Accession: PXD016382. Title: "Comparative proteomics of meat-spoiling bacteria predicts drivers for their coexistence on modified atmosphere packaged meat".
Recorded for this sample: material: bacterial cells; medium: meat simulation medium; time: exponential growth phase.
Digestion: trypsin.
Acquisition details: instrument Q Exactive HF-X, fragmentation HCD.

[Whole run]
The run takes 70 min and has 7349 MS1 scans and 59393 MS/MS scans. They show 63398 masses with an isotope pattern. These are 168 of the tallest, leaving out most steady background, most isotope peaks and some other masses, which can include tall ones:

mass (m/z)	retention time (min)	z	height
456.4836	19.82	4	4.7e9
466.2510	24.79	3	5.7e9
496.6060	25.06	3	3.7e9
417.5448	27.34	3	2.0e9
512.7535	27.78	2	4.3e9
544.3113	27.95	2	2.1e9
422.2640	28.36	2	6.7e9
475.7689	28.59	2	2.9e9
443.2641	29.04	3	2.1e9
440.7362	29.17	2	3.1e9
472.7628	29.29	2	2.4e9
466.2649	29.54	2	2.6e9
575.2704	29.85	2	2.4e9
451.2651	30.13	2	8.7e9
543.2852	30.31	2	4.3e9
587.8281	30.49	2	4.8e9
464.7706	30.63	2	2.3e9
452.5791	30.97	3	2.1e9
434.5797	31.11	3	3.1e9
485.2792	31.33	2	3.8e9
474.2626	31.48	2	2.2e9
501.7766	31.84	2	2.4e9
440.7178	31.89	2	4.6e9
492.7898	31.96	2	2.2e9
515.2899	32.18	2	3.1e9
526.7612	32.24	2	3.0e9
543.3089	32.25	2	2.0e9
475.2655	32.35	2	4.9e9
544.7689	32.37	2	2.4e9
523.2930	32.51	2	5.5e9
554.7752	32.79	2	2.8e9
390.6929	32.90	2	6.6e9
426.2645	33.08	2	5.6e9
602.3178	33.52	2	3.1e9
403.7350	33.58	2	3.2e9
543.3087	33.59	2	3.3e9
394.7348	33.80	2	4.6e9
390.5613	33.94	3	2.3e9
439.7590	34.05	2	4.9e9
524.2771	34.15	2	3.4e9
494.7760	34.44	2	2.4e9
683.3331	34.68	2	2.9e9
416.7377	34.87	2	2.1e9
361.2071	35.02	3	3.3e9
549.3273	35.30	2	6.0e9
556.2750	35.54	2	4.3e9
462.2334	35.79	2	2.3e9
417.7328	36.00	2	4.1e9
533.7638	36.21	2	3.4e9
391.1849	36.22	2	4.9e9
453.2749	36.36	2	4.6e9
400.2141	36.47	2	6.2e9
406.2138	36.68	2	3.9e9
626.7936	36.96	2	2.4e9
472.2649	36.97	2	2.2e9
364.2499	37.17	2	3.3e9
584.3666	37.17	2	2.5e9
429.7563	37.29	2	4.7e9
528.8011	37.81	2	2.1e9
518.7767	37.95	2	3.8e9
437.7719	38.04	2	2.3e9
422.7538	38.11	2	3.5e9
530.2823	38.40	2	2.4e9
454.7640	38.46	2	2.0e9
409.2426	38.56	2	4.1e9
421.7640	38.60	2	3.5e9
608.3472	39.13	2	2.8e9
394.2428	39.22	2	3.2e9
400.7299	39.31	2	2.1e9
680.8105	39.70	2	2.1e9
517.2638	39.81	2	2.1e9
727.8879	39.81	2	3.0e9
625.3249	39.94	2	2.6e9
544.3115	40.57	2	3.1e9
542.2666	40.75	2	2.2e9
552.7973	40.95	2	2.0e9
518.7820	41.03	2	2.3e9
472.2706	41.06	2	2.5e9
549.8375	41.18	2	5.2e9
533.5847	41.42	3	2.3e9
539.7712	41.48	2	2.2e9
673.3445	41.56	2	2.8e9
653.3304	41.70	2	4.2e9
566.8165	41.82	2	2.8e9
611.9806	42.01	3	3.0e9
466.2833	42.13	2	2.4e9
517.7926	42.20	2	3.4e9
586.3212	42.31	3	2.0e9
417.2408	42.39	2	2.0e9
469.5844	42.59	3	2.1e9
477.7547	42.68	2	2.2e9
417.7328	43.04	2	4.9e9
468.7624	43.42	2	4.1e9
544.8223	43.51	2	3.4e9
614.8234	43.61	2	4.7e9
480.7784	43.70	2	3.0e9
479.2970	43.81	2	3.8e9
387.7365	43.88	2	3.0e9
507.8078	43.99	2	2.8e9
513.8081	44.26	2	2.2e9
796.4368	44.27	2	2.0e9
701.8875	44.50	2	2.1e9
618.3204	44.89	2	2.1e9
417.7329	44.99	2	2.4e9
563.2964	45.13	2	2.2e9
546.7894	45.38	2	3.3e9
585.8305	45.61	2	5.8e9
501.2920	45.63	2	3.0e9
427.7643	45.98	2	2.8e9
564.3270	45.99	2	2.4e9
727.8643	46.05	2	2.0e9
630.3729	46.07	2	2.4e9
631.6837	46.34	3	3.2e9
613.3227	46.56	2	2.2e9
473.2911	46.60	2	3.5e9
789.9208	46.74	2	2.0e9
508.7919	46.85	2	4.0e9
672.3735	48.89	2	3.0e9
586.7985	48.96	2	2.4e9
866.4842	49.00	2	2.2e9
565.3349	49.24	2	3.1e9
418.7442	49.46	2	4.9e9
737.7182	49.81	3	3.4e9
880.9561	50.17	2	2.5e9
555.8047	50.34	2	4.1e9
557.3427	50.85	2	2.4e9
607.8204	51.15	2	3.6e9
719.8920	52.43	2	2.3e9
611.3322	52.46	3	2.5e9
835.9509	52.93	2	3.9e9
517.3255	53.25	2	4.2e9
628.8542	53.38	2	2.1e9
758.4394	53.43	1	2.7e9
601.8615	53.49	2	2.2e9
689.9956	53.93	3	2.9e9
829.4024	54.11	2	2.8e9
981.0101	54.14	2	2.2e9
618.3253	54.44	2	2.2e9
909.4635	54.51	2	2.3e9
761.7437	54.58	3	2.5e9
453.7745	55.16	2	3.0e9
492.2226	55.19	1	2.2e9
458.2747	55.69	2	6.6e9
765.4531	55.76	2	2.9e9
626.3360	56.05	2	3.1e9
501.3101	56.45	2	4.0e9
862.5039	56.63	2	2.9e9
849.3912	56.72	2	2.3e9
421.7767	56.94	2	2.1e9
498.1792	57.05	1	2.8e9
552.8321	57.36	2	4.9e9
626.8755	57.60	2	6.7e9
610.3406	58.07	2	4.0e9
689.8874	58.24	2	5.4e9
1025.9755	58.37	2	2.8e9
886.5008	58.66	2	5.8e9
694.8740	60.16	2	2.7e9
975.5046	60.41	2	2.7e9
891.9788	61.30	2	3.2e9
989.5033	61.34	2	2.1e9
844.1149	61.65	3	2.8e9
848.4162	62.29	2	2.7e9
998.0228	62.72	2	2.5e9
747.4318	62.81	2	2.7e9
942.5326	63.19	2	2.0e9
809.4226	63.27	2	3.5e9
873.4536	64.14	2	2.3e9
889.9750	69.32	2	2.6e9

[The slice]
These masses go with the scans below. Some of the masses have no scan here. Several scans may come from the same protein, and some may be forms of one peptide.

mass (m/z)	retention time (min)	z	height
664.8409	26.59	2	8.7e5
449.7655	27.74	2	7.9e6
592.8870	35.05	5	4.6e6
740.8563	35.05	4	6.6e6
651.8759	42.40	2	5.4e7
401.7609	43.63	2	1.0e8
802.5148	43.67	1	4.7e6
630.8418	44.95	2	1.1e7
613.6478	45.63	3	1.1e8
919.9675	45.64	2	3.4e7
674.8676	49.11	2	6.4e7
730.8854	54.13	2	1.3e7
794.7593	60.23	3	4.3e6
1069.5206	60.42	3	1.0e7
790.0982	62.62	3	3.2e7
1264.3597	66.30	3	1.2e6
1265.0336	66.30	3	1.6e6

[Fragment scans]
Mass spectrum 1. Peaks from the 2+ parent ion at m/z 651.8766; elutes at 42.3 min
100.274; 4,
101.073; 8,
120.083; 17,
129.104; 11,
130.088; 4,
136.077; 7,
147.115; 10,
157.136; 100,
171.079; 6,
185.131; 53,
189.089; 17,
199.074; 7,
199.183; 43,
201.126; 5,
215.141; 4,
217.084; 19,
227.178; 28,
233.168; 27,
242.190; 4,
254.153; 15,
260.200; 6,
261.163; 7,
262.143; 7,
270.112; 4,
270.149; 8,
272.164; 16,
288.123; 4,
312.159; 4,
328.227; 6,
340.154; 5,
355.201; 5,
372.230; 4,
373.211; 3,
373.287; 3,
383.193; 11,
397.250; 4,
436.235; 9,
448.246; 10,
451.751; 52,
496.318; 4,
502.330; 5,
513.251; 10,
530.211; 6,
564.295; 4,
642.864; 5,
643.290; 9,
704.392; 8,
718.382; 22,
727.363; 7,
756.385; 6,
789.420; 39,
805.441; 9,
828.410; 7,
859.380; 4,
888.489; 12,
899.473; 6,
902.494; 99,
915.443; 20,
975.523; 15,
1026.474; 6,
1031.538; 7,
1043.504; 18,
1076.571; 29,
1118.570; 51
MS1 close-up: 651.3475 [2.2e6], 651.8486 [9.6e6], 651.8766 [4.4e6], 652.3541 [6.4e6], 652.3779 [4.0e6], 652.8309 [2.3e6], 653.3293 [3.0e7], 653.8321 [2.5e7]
Identified fragments: y1 +K 147.115, y2 +D 262.143, y4 +SV 448.246, y7 +GNV 718.382, y8 +A 789.420, y9 +V 888.489, y10 +S 975.523, y11 +T 1076.571, b2 +LL 227.178, b3 +T 328.227, y1-H2O 129.104, y1-NH3 130.088, y9-NH3^2 436.235, b4-H2O 397.250, b5-H2O 496.318, a2 199.183, precursor-H2O^2 642.864
Assignment: LLTSVAGNVSVDK
How sure: almost certain
From: Ribonucleoside hydrolase RihC (rihC, A0AB35FYY5)
Apparently also in the isolation window: AISEPTSDEILK, 2+, precursor 651.85. Ions: b2 185.131, y2 260.200, b3 272.164, y3 373.287, y4 502.330, y6 704.392, y7 805.441, y8 902.494, y9 1031.538, b10 1043.504, y10 1118.570

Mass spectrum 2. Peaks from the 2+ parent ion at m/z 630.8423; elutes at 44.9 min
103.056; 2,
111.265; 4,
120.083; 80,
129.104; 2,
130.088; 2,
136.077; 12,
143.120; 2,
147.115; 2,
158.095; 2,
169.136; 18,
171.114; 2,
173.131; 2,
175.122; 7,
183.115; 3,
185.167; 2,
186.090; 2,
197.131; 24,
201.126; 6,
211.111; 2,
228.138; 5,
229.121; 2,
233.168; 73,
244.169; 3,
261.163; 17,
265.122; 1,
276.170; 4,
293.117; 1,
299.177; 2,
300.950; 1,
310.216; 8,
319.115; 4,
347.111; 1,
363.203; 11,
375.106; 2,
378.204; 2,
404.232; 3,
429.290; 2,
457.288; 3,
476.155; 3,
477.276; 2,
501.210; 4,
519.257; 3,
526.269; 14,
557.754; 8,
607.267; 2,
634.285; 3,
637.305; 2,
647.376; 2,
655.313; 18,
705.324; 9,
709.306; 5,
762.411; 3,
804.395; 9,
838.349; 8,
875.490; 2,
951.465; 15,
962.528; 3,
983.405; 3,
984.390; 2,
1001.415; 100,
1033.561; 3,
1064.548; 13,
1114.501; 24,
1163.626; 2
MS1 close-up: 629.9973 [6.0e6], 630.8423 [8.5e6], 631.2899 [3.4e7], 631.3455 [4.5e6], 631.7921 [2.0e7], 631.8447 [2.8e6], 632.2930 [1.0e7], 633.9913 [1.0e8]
Identified fragments: y1 +R 175.122, y3 +TQ 404.232, y4 +D 519.257, y5 +D 634.285, y6 +A 705.324, y7 +V 804.395, y8 +F 951.465, y9 +I 1064.548, y10 +V 1163.626, b2 +PV 197.131, b3 +I 310.216, b4 +F 457.288, y1-NH3 158.095, a2 169.136, a4 429.290, imm(F) 120.083
Assignment: PVIFVADDTQR
How sure: almost certain
From: Peptide methionine sulfoxide reductase MsrA (msrA, A0ABP2B4Z8)

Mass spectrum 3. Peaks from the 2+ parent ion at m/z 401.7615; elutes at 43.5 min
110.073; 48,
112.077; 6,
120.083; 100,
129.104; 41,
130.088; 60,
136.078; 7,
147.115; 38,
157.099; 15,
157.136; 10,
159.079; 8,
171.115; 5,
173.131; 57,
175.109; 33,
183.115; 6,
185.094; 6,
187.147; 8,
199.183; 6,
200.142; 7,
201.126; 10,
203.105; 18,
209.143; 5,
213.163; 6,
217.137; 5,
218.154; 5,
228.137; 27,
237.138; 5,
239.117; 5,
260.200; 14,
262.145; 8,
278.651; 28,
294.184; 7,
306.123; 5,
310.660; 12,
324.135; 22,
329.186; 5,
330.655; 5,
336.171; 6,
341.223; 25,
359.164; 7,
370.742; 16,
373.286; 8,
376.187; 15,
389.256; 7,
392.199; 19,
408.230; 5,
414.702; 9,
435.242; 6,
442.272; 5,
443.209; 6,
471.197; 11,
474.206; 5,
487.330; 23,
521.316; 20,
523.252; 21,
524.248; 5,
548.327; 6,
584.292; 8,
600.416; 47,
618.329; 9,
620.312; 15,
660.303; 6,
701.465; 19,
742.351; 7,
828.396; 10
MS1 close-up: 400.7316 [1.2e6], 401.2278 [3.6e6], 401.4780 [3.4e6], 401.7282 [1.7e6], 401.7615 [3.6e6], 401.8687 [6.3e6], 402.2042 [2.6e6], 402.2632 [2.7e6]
Identified fragments: y1 +K 147.115, y2 +L 260.200, y3 +L 373.286, y4 +N 487.330, y5 +I 600.416, y6 +T 701.465, b2 +TT 203.105, y1-H2O 129.104, y1-NH3 130.088, b2-H2O 185.094, a2 175.109, TIN internal 329.186, INL internal 341.223, TINL internal 442.272
Assignment: TTINLLK
How sure: almost certain
From: Ribonucleoside hydrolase RihC (rihC, A0AB35FYY5)
Apparently also in the isolation window: LPTHVLLPAHMGGMK, 4+, precursor 401.23. Ions: y4 392.199, b5 548.327, y6 660.303, y8 828.396

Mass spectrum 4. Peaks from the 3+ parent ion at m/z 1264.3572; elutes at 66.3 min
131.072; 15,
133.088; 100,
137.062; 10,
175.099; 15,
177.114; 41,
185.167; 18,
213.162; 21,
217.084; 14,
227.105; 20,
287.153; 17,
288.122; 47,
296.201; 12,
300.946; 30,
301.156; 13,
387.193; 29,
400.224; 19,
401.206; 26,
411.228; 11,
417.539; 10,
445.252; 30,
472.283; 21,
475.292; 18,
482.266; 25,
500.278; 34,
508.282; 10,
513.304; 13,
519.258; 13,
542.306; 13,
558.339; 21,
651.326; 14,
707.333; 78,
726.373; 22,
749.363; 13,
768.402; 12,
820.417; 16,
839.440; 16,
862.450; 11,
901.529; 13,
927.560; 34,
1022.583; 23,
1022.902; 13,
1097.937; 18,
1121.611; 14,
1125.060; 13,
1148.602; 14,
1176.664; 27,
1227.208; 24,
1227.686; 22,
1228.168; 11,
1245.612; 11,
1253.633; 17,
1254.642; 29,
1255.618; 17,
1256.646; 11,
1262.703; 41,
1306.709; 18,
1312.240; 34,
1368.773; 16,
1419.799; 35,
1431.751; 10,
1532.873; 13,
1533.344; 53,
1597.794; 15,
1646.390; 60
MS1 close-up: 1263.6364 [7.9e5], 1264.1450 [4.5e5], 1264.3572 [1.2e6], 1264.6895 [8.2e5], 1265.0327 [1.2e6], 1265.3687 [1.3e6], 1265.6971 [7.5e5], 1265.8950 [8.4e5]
Identified fragments: y4 475.292, y8 927.560, y11 +QNH 1306.709, y12 +I 1419.799, y13 +L 1532.873, y21^2 1176.664, y22^2 +T 1227.208, y23^2 +A 1262.703, y24^2 +V 1312.240, y25^2 +I 1368.773, y28^2 +PMT 1533.344, y30^2 +PE 1646.390, b2 +VL 213.162, b5 +SEA 500.278, b7 +PE 726.373, b4-H2O 411.228, b5-H2O 482.266, a2 185.167, a5 472.283, SEA internal 288.122, TNIA internal 400.224, LSEA internal 401.206, MTIV internal 445.252, PMTIV internal 542.306
Assignment: VLSEAPEPMTIVATGSYTNIALLIQNHPELISQIK
How sure: highly likely
From: Ribonucleoside hydrolase RihC (rihC, A0AB35FYY5)

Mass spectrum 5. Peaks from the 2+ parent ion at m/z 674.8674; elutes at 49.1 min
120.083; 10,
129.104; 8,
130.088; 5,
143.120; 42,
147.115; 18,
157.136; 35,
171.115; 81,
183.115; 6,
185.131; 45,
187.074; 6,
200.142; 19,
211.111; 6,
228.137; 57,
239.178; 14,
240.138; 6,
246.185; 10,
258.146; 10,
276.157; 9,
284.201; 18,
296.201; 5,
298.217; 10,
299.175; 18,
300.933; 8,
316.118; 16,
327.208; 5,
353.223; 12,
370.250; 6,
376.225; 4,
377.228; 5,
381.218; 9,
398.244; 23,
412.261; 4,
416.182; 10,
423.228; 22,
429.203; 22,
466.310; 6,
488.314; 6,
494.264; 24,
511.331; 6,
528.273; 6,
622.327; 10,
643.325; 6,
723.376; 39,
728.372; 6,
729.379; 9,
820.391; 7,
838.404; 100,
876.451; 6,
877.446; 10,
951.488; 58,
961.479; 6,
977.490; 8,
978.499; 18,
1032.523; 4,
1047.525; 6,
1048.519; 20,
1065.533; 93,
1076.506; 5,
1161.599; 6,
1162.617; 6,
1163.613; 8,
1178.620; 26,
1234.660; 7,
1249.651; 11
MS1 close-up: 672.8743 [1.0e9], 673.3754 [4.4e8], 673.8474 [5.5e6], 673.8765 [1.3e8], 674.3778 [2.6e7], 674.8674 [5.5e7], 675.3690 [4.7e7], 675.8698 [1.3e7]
Identified fragments: y1 +K 147.115, y2 +E 276.157, y3 +F 423.228, y4 +A 494.264, y5 +Q 622.327, y6 +T 723.376, y7 +D 838.404, y8 +I 951.488, y9 +N 1065.533, y10 +I 1178.620, y11 +A 1249.651, b2 +VA 171.115, b3 +I 284.201, b4 +N 398.244, b5 +I 511.331, y1-H2O 129.104, y1-NH3 130.088, y2-H2O 258.146, y7-H2O 820.391, y9-H2O 1047.525, y10-NH3 1161.599, b4-NH3 381.218, a2 143.120, a4 370.250, AI-CO internal 157.136, AI internal 185.131, IN-CO internal 200.142, IN internal 228.137, AIN internal 299.175, AINI internal 412.261, DTQA internal 416.182, imm(F) 120.083
Assignment: VAINIDTQAFEK
How sure: almost certain
From: Ribonucleoside hydrolase RihC (rihC, A0AB35FYY5)

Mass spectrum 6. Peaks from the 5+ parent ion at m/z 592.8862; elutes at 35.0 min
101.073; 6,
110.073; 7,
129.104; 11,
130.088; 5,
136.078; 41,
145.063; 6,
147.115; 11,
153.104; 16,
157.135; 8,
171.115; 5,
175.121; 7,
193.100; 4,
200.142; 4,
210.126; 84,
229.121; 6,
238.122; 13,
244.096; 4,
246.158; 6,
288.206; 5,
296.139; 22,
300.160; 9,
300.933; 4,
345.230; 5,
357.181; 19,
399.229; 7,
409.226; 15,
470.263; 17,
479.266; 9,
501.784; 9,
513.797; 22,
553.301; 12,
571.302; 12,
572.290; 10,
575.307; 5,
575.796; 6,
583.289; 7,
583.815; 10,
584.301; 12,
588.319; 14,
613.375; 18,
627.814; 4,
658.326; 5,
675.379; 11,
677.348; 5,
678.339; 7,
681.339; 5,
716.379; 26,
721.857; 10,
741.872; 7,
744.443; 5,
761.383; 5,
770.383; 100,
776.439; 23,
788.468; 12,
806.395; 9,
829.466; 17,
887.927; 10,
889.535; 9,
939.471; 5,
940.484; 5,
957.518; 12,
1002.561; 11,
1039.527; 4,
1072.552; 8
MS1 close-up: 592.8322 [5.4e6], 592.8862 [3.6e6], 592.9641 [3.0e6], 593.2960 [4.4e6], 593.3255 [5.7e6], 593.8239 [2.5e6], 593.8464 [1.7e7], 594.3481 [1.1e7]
Identified fragments: y1 +K 147.115, y11^2 584.301, y12^2 +S 627.814, y13^2 +V 677.348, y14^2 +E 741.872, y15^2 +E 806.395, y16^2 +Y 887.927, y18^3 +PT 658.326, b2 +SG 145.063, y1-H2O 129.104, y1-NH3 130.088, imm(H) 110.073, imm(Y) 136.078
Assignment: SGYTGGHTINPTYEEVSSHTTGHTEAVK
How sure: highly likely
From: Peptide methionine sulfoxide reductase MsrA (msrA, A0ABP2B4Z8)
Apparently also in the isolation window: IDQLQNEVAR, 2+, precursor 593.32. Ions: y1 175.121, b2 229.121, y2 246.158, y3 345.230, b3 357.181, y5 588.319, y6 716.379, y7 829.466, b8 940.484, y8 957.518, y9 1072.552

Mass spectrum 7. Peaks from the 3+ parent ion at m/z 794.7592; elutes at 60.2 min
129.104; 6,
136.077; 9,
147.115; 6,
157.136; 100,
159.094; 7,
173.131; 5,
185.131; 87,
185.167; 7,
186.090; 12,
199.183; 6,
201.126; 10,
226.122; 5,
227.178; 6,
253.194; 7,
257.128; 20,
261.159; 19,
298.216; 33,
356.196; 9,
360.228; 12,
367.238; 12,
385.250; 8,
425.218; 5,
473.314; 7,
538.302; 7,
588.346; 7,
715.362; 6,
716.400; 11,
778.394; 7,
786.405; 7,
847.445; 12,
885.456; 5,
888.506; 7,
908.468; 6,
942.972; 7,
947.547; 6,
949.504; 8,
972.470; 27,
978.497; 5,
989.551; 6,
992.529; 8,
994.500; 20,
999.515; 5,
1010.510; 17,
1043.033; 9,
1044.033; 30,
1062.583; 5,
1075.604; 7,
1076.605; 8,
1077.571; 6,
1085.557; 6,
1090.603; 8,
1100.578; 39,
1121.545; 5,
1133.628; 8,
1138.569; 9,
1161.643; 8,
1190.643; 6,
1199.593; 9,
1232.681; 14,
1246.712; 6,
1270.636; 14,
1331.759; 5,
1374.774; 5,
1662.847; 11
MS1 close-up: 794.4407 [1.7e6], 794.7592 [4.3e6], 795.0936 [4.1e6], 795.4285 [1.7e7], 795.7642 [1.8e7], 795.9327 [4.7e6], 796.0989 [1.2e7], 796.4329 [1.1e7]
Identified fragments: y1 +K 147.115, y6 715.362, y7 +A 786.405, y9 +GE 972.470, y10 +I 1085.557, y11 +N 1199.593, y12 +A 1270.636, y15^2 +DAV 778.394, y17^2 +TI 885.456, y18^2 +D 942.972, y19^2 +L 999.515, y20^2 +S 1043.033, b2 +AL 185.131, b3 +L 298.216, b4 +S 385.250, y1-H2O 129.104, y9-CH4SO 908.468, b4-H2O 367.238, a2 157.136, LS-CO internal 173.131, LL-CO internal 199.183, LS internal 201.126, LL internal 227.178
Assignment: ALLSLDTIDAVANIGEAGNM[+15.9949]LHK
How sure: almost certain
From: Ribonucleoside hydrolase RihC (rihC, A0AB35FYY5)
Apparently also in the isolation window: NAAVAATTGLIAIMDR, 2+, precursor 794.44. Ions: b2 186.090, b3 257.128, b4 356.196, y8 888.506, y9 989.551, y10 1090.603, y11 1161.643, y12 1232.681, y13 1331.759

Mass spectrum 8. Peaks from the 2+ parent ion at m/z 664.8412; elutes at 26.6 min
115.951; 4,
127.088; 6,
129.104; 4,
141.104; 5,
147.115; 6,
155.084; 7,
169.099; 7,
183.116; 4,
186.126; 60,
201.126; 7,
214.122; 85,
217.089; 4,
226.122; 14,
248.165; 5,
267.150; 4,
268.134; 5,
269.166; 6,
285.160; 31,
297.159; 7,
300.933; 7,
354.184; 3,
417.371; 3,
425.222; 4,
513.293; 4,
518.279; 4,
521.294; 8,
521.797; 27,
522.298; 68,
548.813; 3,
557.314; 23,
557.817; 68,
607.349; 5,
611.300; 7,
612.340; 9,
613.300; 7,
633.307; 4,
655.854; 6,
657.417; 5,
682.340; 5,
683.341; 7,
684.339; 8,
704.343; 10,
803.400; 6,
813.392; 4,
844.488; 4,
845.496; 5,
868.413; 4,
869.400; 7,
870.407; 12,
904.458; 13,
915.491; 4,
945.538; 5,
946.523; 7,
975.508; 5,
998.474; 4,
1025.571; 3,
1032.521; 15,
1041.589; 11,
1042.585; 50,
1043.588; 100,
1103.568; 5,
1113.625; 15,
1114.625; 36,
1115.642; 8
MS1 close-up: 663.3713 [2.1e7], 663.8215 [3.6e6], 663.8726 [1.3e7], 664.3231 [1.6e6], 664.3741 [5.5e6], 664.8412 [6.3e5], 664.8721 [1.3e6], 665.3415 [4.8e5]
Identified fragments: y4 518.279, y5 +D 633.307, y6 +A 704.343, y7 +V 803.400, y8 +T 904.458, y9 +A 975.508, y10 +G 1032.521, y11 +A 1103.568, b2 +GP 155.084, b3 +A 226.122, b4 +A 297.159, b5 +G 354.184, b6 +A 425.222, a2 127.088, a4 269.166
Assignment: GPAAGATVADTQNR
How sure: highly likely
From: Ribonucleoside hydrolase RihC (rihC, A0AB35FYY5)

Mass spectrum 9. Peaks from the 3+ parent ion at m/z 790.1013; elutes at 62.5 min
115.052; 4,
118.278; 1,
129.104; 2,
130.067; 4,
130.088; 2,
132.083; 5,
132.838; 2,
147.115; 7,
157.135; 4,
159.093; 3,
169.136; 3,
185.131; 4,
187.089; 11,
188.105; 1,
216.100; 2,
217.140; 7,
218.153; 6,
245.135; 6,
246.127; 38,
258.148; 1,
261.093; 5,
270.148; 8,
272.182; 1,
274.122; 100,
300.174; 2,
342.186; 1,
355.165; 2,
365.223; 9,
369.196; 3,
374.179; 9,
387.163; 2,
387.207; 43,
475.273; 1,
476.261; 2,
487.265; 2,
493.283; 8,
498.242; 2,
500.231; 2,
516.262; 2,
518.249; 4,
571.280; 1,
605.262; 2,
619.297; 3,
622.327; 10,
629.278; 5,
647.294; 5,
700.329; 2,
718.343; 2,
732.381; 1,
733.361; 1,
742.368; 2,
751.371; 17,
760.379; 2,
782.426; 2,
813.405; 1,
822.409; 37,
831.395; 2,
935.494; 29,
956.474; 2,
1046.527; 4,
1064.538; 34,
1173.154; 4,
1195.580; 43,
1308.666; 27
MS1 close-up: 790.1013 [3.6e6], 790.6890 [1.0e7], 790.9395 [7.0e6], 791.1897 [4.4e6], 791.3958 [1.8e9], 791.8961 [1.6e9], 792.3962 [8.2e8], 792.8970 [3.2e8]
Identified fragments: no ion series assigned
Assignment: no confident match

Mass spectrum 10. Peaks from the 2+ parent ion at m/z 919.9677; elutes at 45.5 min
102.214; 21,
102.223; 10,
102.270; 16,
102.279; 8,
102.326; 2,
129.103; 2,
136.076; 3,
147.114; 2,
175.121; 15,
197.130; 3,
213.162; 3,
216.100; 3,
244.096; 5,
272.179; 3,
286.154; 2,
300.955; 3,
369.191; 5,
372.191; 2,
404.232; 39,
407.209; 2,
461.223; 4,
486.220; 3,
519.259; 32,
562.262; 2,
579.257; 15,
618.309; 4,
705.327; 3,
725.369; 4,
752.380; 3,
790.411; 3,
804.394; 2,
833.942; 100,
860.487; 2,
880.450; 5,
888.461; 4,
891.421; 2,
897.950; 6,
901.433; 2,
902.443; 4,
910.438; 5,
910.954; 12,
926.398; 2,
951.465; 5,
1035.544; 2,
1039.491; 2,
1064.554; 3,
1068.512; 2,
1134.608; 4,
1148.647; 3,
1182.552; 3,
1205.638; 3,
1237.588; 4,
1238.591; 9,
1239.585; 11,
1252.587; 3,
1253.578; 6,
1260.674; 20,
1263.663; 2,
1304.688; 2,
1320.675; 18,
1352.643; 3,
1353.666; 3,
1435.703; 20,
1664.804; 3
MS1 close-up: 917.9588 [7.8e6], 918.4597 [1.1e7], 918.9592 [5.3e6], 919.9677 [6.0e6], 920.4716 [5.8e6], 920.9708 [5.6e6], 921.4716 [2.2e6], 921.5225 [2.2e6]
Relative to scan 2, the neutral mass is about 578.25 Da heavier. The peaks in common include that scan's y1, y3, y4, y6, y7, y8 and y9. Shifted by that mass: scan 2's b3 to 888.461 (b8 here), b4 to 1035.544 (b9 here).
Identified fragments: y1 +R 175.121, y3 +TQ 404.232, y4 +D 519.259, y6 +AD 705.327, y7 +V 804.394, y8 +F 951.465, y9 +I 1064.554, y11 +PV 1260.674, y14^2 +SYR 833.942, b5 579.257, b8 +PVI 888.461, b9 +F 1035.544, b10 +V 1134.608, b11 +A 1205.638, b12 +D 1320.675, b13 +D 1435.703, b15 +TQ 1664.804, y2-NH3 286.154, precursor-H2O^2 910.954, PV internal 197.130, VI internal 213.162, SYR internal 407.209, imm(Y) 136.076
Assignment: GDSYRPVIFVADDTQR
How sure: almost certain
From: Peptide methionine sulfoxide reductase MsrA (msrA, A0ABP2B4Z8)

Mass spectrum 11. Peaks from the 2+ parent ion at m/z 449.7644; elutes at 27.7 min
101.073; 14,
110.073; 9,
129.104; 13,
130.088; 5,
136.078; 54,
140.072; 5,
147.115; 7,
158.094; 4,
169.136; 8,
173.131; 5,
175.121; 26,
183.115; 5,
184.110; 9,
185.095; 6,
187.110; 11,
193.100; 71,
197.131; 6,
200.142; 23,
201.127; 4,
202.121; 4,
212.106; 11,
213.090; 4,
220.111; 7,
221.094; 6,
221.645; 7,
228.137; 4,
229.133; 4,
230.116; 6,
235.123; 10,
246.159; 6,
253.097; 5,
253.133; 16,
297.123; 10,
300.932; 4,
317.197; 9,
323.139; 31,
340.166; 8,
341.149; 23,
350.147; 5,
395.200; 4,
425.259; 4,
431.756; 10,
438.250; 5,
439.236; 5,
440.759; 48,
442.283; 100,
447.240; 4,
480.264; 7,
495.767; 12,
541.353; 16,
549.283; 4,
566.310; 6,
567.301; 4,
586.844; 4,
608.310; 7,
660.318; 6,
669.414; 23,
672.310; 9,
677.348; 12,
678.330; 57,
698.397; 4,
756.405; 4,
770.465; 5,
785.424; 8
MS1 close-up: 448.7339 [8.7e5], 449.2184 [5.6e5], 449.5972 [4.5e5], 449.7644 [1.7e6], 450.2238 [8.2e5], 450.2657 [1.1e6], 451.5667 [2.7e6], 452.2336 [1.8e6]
Identified fragments: y1 +R 175.121, y2 +A 246.159, y4 +PV 442.283, y4^2 221.645, y5 +V 541.353, y6 +Q 669.414, y7 +T 770.465, b2 +QT 230.116, y1-NH3 158.094, y2-NH3 229.133, y4-NH3 425.259, b2-H2O 212.106, b2-NH3 213.090, b3-H2O 340.166, b3-NH3 341.149, b4-H2O 439.236, a1 101.073, a2 202.121, precursor-H2O^2 440.759
Assignment: QTQVPVAR
How sure: almost certain
From: Ribonucleoside hydrolase RihC (rihC, A0AB35FYY5)

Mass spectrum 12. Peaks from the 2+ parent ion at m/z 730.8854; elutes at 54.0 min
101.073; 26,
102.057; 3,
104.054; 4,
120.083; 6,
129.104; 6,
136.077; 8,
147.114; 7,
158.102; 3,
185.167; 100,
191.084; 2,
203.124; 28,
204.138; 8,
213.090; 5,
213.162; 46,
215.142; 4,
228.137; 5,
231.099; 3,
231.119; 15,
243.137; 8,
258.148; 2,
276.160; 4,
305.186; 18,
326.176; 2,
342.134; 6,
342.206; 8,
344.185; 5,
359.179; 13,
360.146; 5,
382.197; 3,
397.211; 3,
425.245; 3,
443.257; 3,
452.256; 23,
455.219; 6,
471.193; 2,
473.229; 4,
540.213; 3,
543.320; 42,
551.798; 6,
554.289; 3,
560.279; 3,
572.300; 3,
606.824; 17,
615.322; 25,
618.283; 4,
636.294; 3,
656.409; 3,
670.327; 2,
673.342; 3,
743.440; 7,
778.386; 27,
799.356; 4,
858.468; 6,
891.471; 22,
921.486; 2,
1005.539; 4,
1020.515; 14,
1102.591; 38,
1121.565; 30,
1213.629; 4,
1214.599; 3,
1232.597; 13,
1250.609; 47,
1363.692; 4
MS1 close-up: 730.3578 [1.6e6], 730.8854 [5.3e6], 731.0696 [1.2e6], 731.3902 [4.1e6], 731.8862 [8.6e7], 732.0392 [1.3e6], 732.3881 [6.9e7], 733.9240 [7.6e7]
Identified fragments: y1 +K 147.114, y2 +E 276.160, y5 +PGI 543.320, y6 +L 656.409, y7 +S 743.440, y8 +D 858.468, y9 +F 1005.539, y10 +P 1102.591, y10^2 551.798, b2 +MV 231.119, b3 +Q 359.179, y1-H2O 129.104, y2-H2O 258.148, y11-NH3 1213.629, y11-H2O^2 606.824, a2 203.124, PGIE internal 397.211, PFDSL internal 560.279, imm(Q) 101.073, imm(E) 102.057, imm(M) 104.054, imm(F) 120.083
Assignment: MVQPFDSLPGIEK
How sure: almost certain
From: Peptide methionine sulfoxide reductase MsrA (msrA, A0ABP2B4Z8)

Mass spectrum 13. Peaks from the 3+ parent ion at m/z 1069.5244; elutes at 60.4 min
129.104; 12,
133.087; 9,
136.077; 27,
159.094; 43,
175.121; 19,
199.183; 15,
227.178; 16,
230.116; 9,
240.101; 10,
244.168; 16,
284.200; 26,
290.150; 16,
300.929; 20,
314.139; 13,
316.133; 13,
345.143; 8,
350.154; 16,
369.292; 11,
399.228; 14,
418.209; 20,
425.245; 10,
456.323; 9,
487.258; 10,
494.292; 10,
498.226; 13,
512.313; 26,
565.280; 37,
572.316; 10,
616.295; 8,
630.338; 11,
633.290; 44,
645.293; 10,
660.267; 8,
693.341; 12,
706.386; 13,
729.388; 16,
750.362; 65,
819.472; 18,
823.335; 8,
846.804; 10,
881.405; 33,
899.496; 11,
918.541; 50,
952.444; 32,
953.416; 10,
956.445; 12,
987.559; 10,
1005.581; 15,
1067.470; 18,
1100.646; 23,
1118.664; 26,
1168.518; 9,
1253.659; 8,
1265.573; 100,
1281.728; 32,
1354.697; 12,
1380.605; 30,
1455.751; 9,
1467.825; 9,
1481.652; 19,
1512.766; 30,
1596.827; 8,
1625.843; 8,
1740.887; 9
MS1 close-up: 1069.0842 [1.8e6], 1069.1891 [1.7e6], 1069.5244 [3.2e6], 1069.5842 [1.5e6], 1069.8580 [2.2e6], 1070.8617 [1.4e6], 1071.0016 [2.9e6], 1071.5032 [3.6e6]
Identified fragments: y1 +R 175.121, y2 +D 290.150, y3 +Q 418.209, y4 +F 565.280, y5 +Q 693.341, y6 +G 750.362, y7 +M 881.405, y8 +A 952.444, y9 +D 1067.470, y10 +T 1168.518, y11 +P 1265.573, y11^2 633.290, y12 +D 1380.605, y13 +T 1481.652, b6 706.386, b7 +L 819.472, b8 +V 918.541, b9 +S 1005.581, b10 +I 1118.664, b11 +Y 1281.728, b9-H2O 987.559, b10-H2O 1100.646, QT internal 230.116, TDP internal 314.139, WE internal 316.133, QTD internal 345.143, YW internal 350.154, imm(Y) 136.077, imm(W) 159.094
Assignment: KLTYAELVSIYWEQTDPTDAMGQFQDR at M+1
How sure: almost certain
From: Peptide methionine sulfoxide reductase MsrA (msrA, A0ABP2B4Z8)

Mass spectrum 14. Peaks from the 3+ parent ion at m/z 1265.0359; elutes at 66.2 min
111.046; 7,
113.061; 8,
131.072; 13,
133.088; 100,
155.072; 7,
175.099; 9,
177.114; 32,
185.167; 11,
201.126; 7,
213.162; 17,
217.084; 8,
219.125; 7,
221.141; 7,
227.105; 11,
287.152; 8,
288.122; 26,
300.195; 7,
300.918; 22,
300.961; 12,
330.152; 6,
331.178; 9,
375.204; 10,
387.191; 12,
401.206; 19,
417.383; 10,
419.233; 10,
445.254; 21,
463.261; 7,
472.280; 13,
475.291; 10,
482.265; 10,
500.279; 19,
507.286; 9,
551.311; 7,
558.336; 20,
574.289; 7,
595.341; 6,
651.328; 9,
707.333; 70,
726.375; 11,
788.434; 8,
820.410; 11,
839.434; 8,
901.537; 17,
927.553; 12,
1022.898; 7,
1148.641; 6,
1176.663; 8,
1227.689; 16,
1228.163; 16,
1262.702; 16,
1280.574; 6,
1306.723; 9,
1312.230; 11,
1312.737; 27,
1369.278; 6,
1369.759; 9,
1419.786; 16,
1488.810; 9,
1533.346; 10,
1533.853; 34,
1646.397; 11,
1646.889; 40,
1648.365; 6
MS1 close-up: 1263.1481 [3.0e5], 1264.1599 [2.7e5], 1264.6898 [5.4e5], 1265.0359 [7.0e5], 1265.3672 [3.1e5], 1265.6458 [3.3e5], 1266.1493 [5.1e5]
Identified fragments: y4 475.291, y8 927.553, y11 +QNH 1306.723, y12 +I 1419.786, y21^2 1176.663, y23^2 +AT 1262.702, y24^2 +V 1312.230, y28^2 1533.346, y30^2 +PE 1646.397, b2 +VL 213.162, b3 +S 300.195, b5 +EA 500.279, b7 +PE 726.375, b5-H2O 482.265, a2 185.167, a5 472.280, y24^2 iso1 1312.737, y28^2 iso1 1533.853, y30^2 iso1 1646.889
Assignment: VLSEAPEPMTIVATGSYTNIALLIQNHPELISQIK at M+2
How sure: more likely than not
Other contenders: VLSEAPEPMTIVATGSYTN[+0.9840]IALLIQNHPELISQIK at M+1, less likely
The extra dalton could be deamidation or an isotope peak.
From: Ribonucleoside hydrolase RihC (rihC, A0AB35FYY5)

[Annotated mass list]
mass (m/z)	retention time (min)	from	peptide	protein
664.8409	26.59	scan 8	GPAAGATVADTQNR	rihC
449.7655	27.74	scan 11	QTQVPVAR	rihC
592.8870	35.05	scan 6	SGYTGGHTINPTYEEVSSHTTGHTEAVK	msrA
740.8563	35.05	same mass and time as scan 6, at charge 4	SGYTGGHTINPTYEEVSSHTTGHTEAVK	msrA
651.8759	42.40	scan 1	LLTSVAGNVSVDK	rihC
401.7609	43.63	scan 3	TTINLLK	rihC
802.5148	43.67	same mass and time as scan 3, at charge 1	TTINLLK	rihC
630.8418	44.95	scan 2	PVIFVADDTQR	msrA
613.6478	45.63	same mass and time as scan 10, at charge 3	GDSYRPVIFVADDTQR	msrA
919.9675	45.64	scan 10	GDSYRPVIFVADDTQR	msrA
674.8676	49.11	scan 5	VAINIDTQAFEK	rihC
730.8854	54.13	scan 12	MVQPFDSLPGIEK	msrA
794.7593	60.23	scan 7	ALLSLDTIDAVANIGEAGNM[+15.9949]LHK	rihC
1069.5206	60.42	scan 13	KLTYAELVSIYWEQTDPTDAMGQFQDR at M+1	msrA
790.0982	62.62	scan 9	unassigned	-
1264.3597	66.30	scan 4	VLSEAPEPMTIVATGSYTNIALLIQNHPELISQIK	rihC
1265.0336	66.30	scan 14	VLSEAPEPMTIVATGSYTNIALLIQNHPELISQIK at M+2 (uncertain)	rihC

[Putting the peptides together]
- Scans 1, 3, 4, 5, 7, 8, 11 and 14: 7 peptides of Ribonucleoside hydrolase RihC (rihC, A0AB35FYY5). These scans cover residues 31-50, 57-64, 110-144, 194-216, 259-272 and 282-293 of its 310 residues.
- Scans 2, 6, 10, 12 and 13: 5 peptides of Peptide methionine sulfoxide reductase MsrA (msrA, A0ABP2B4Z8). These scans cover residues 18-30, 33-60 and 67-109 of its 175 residues.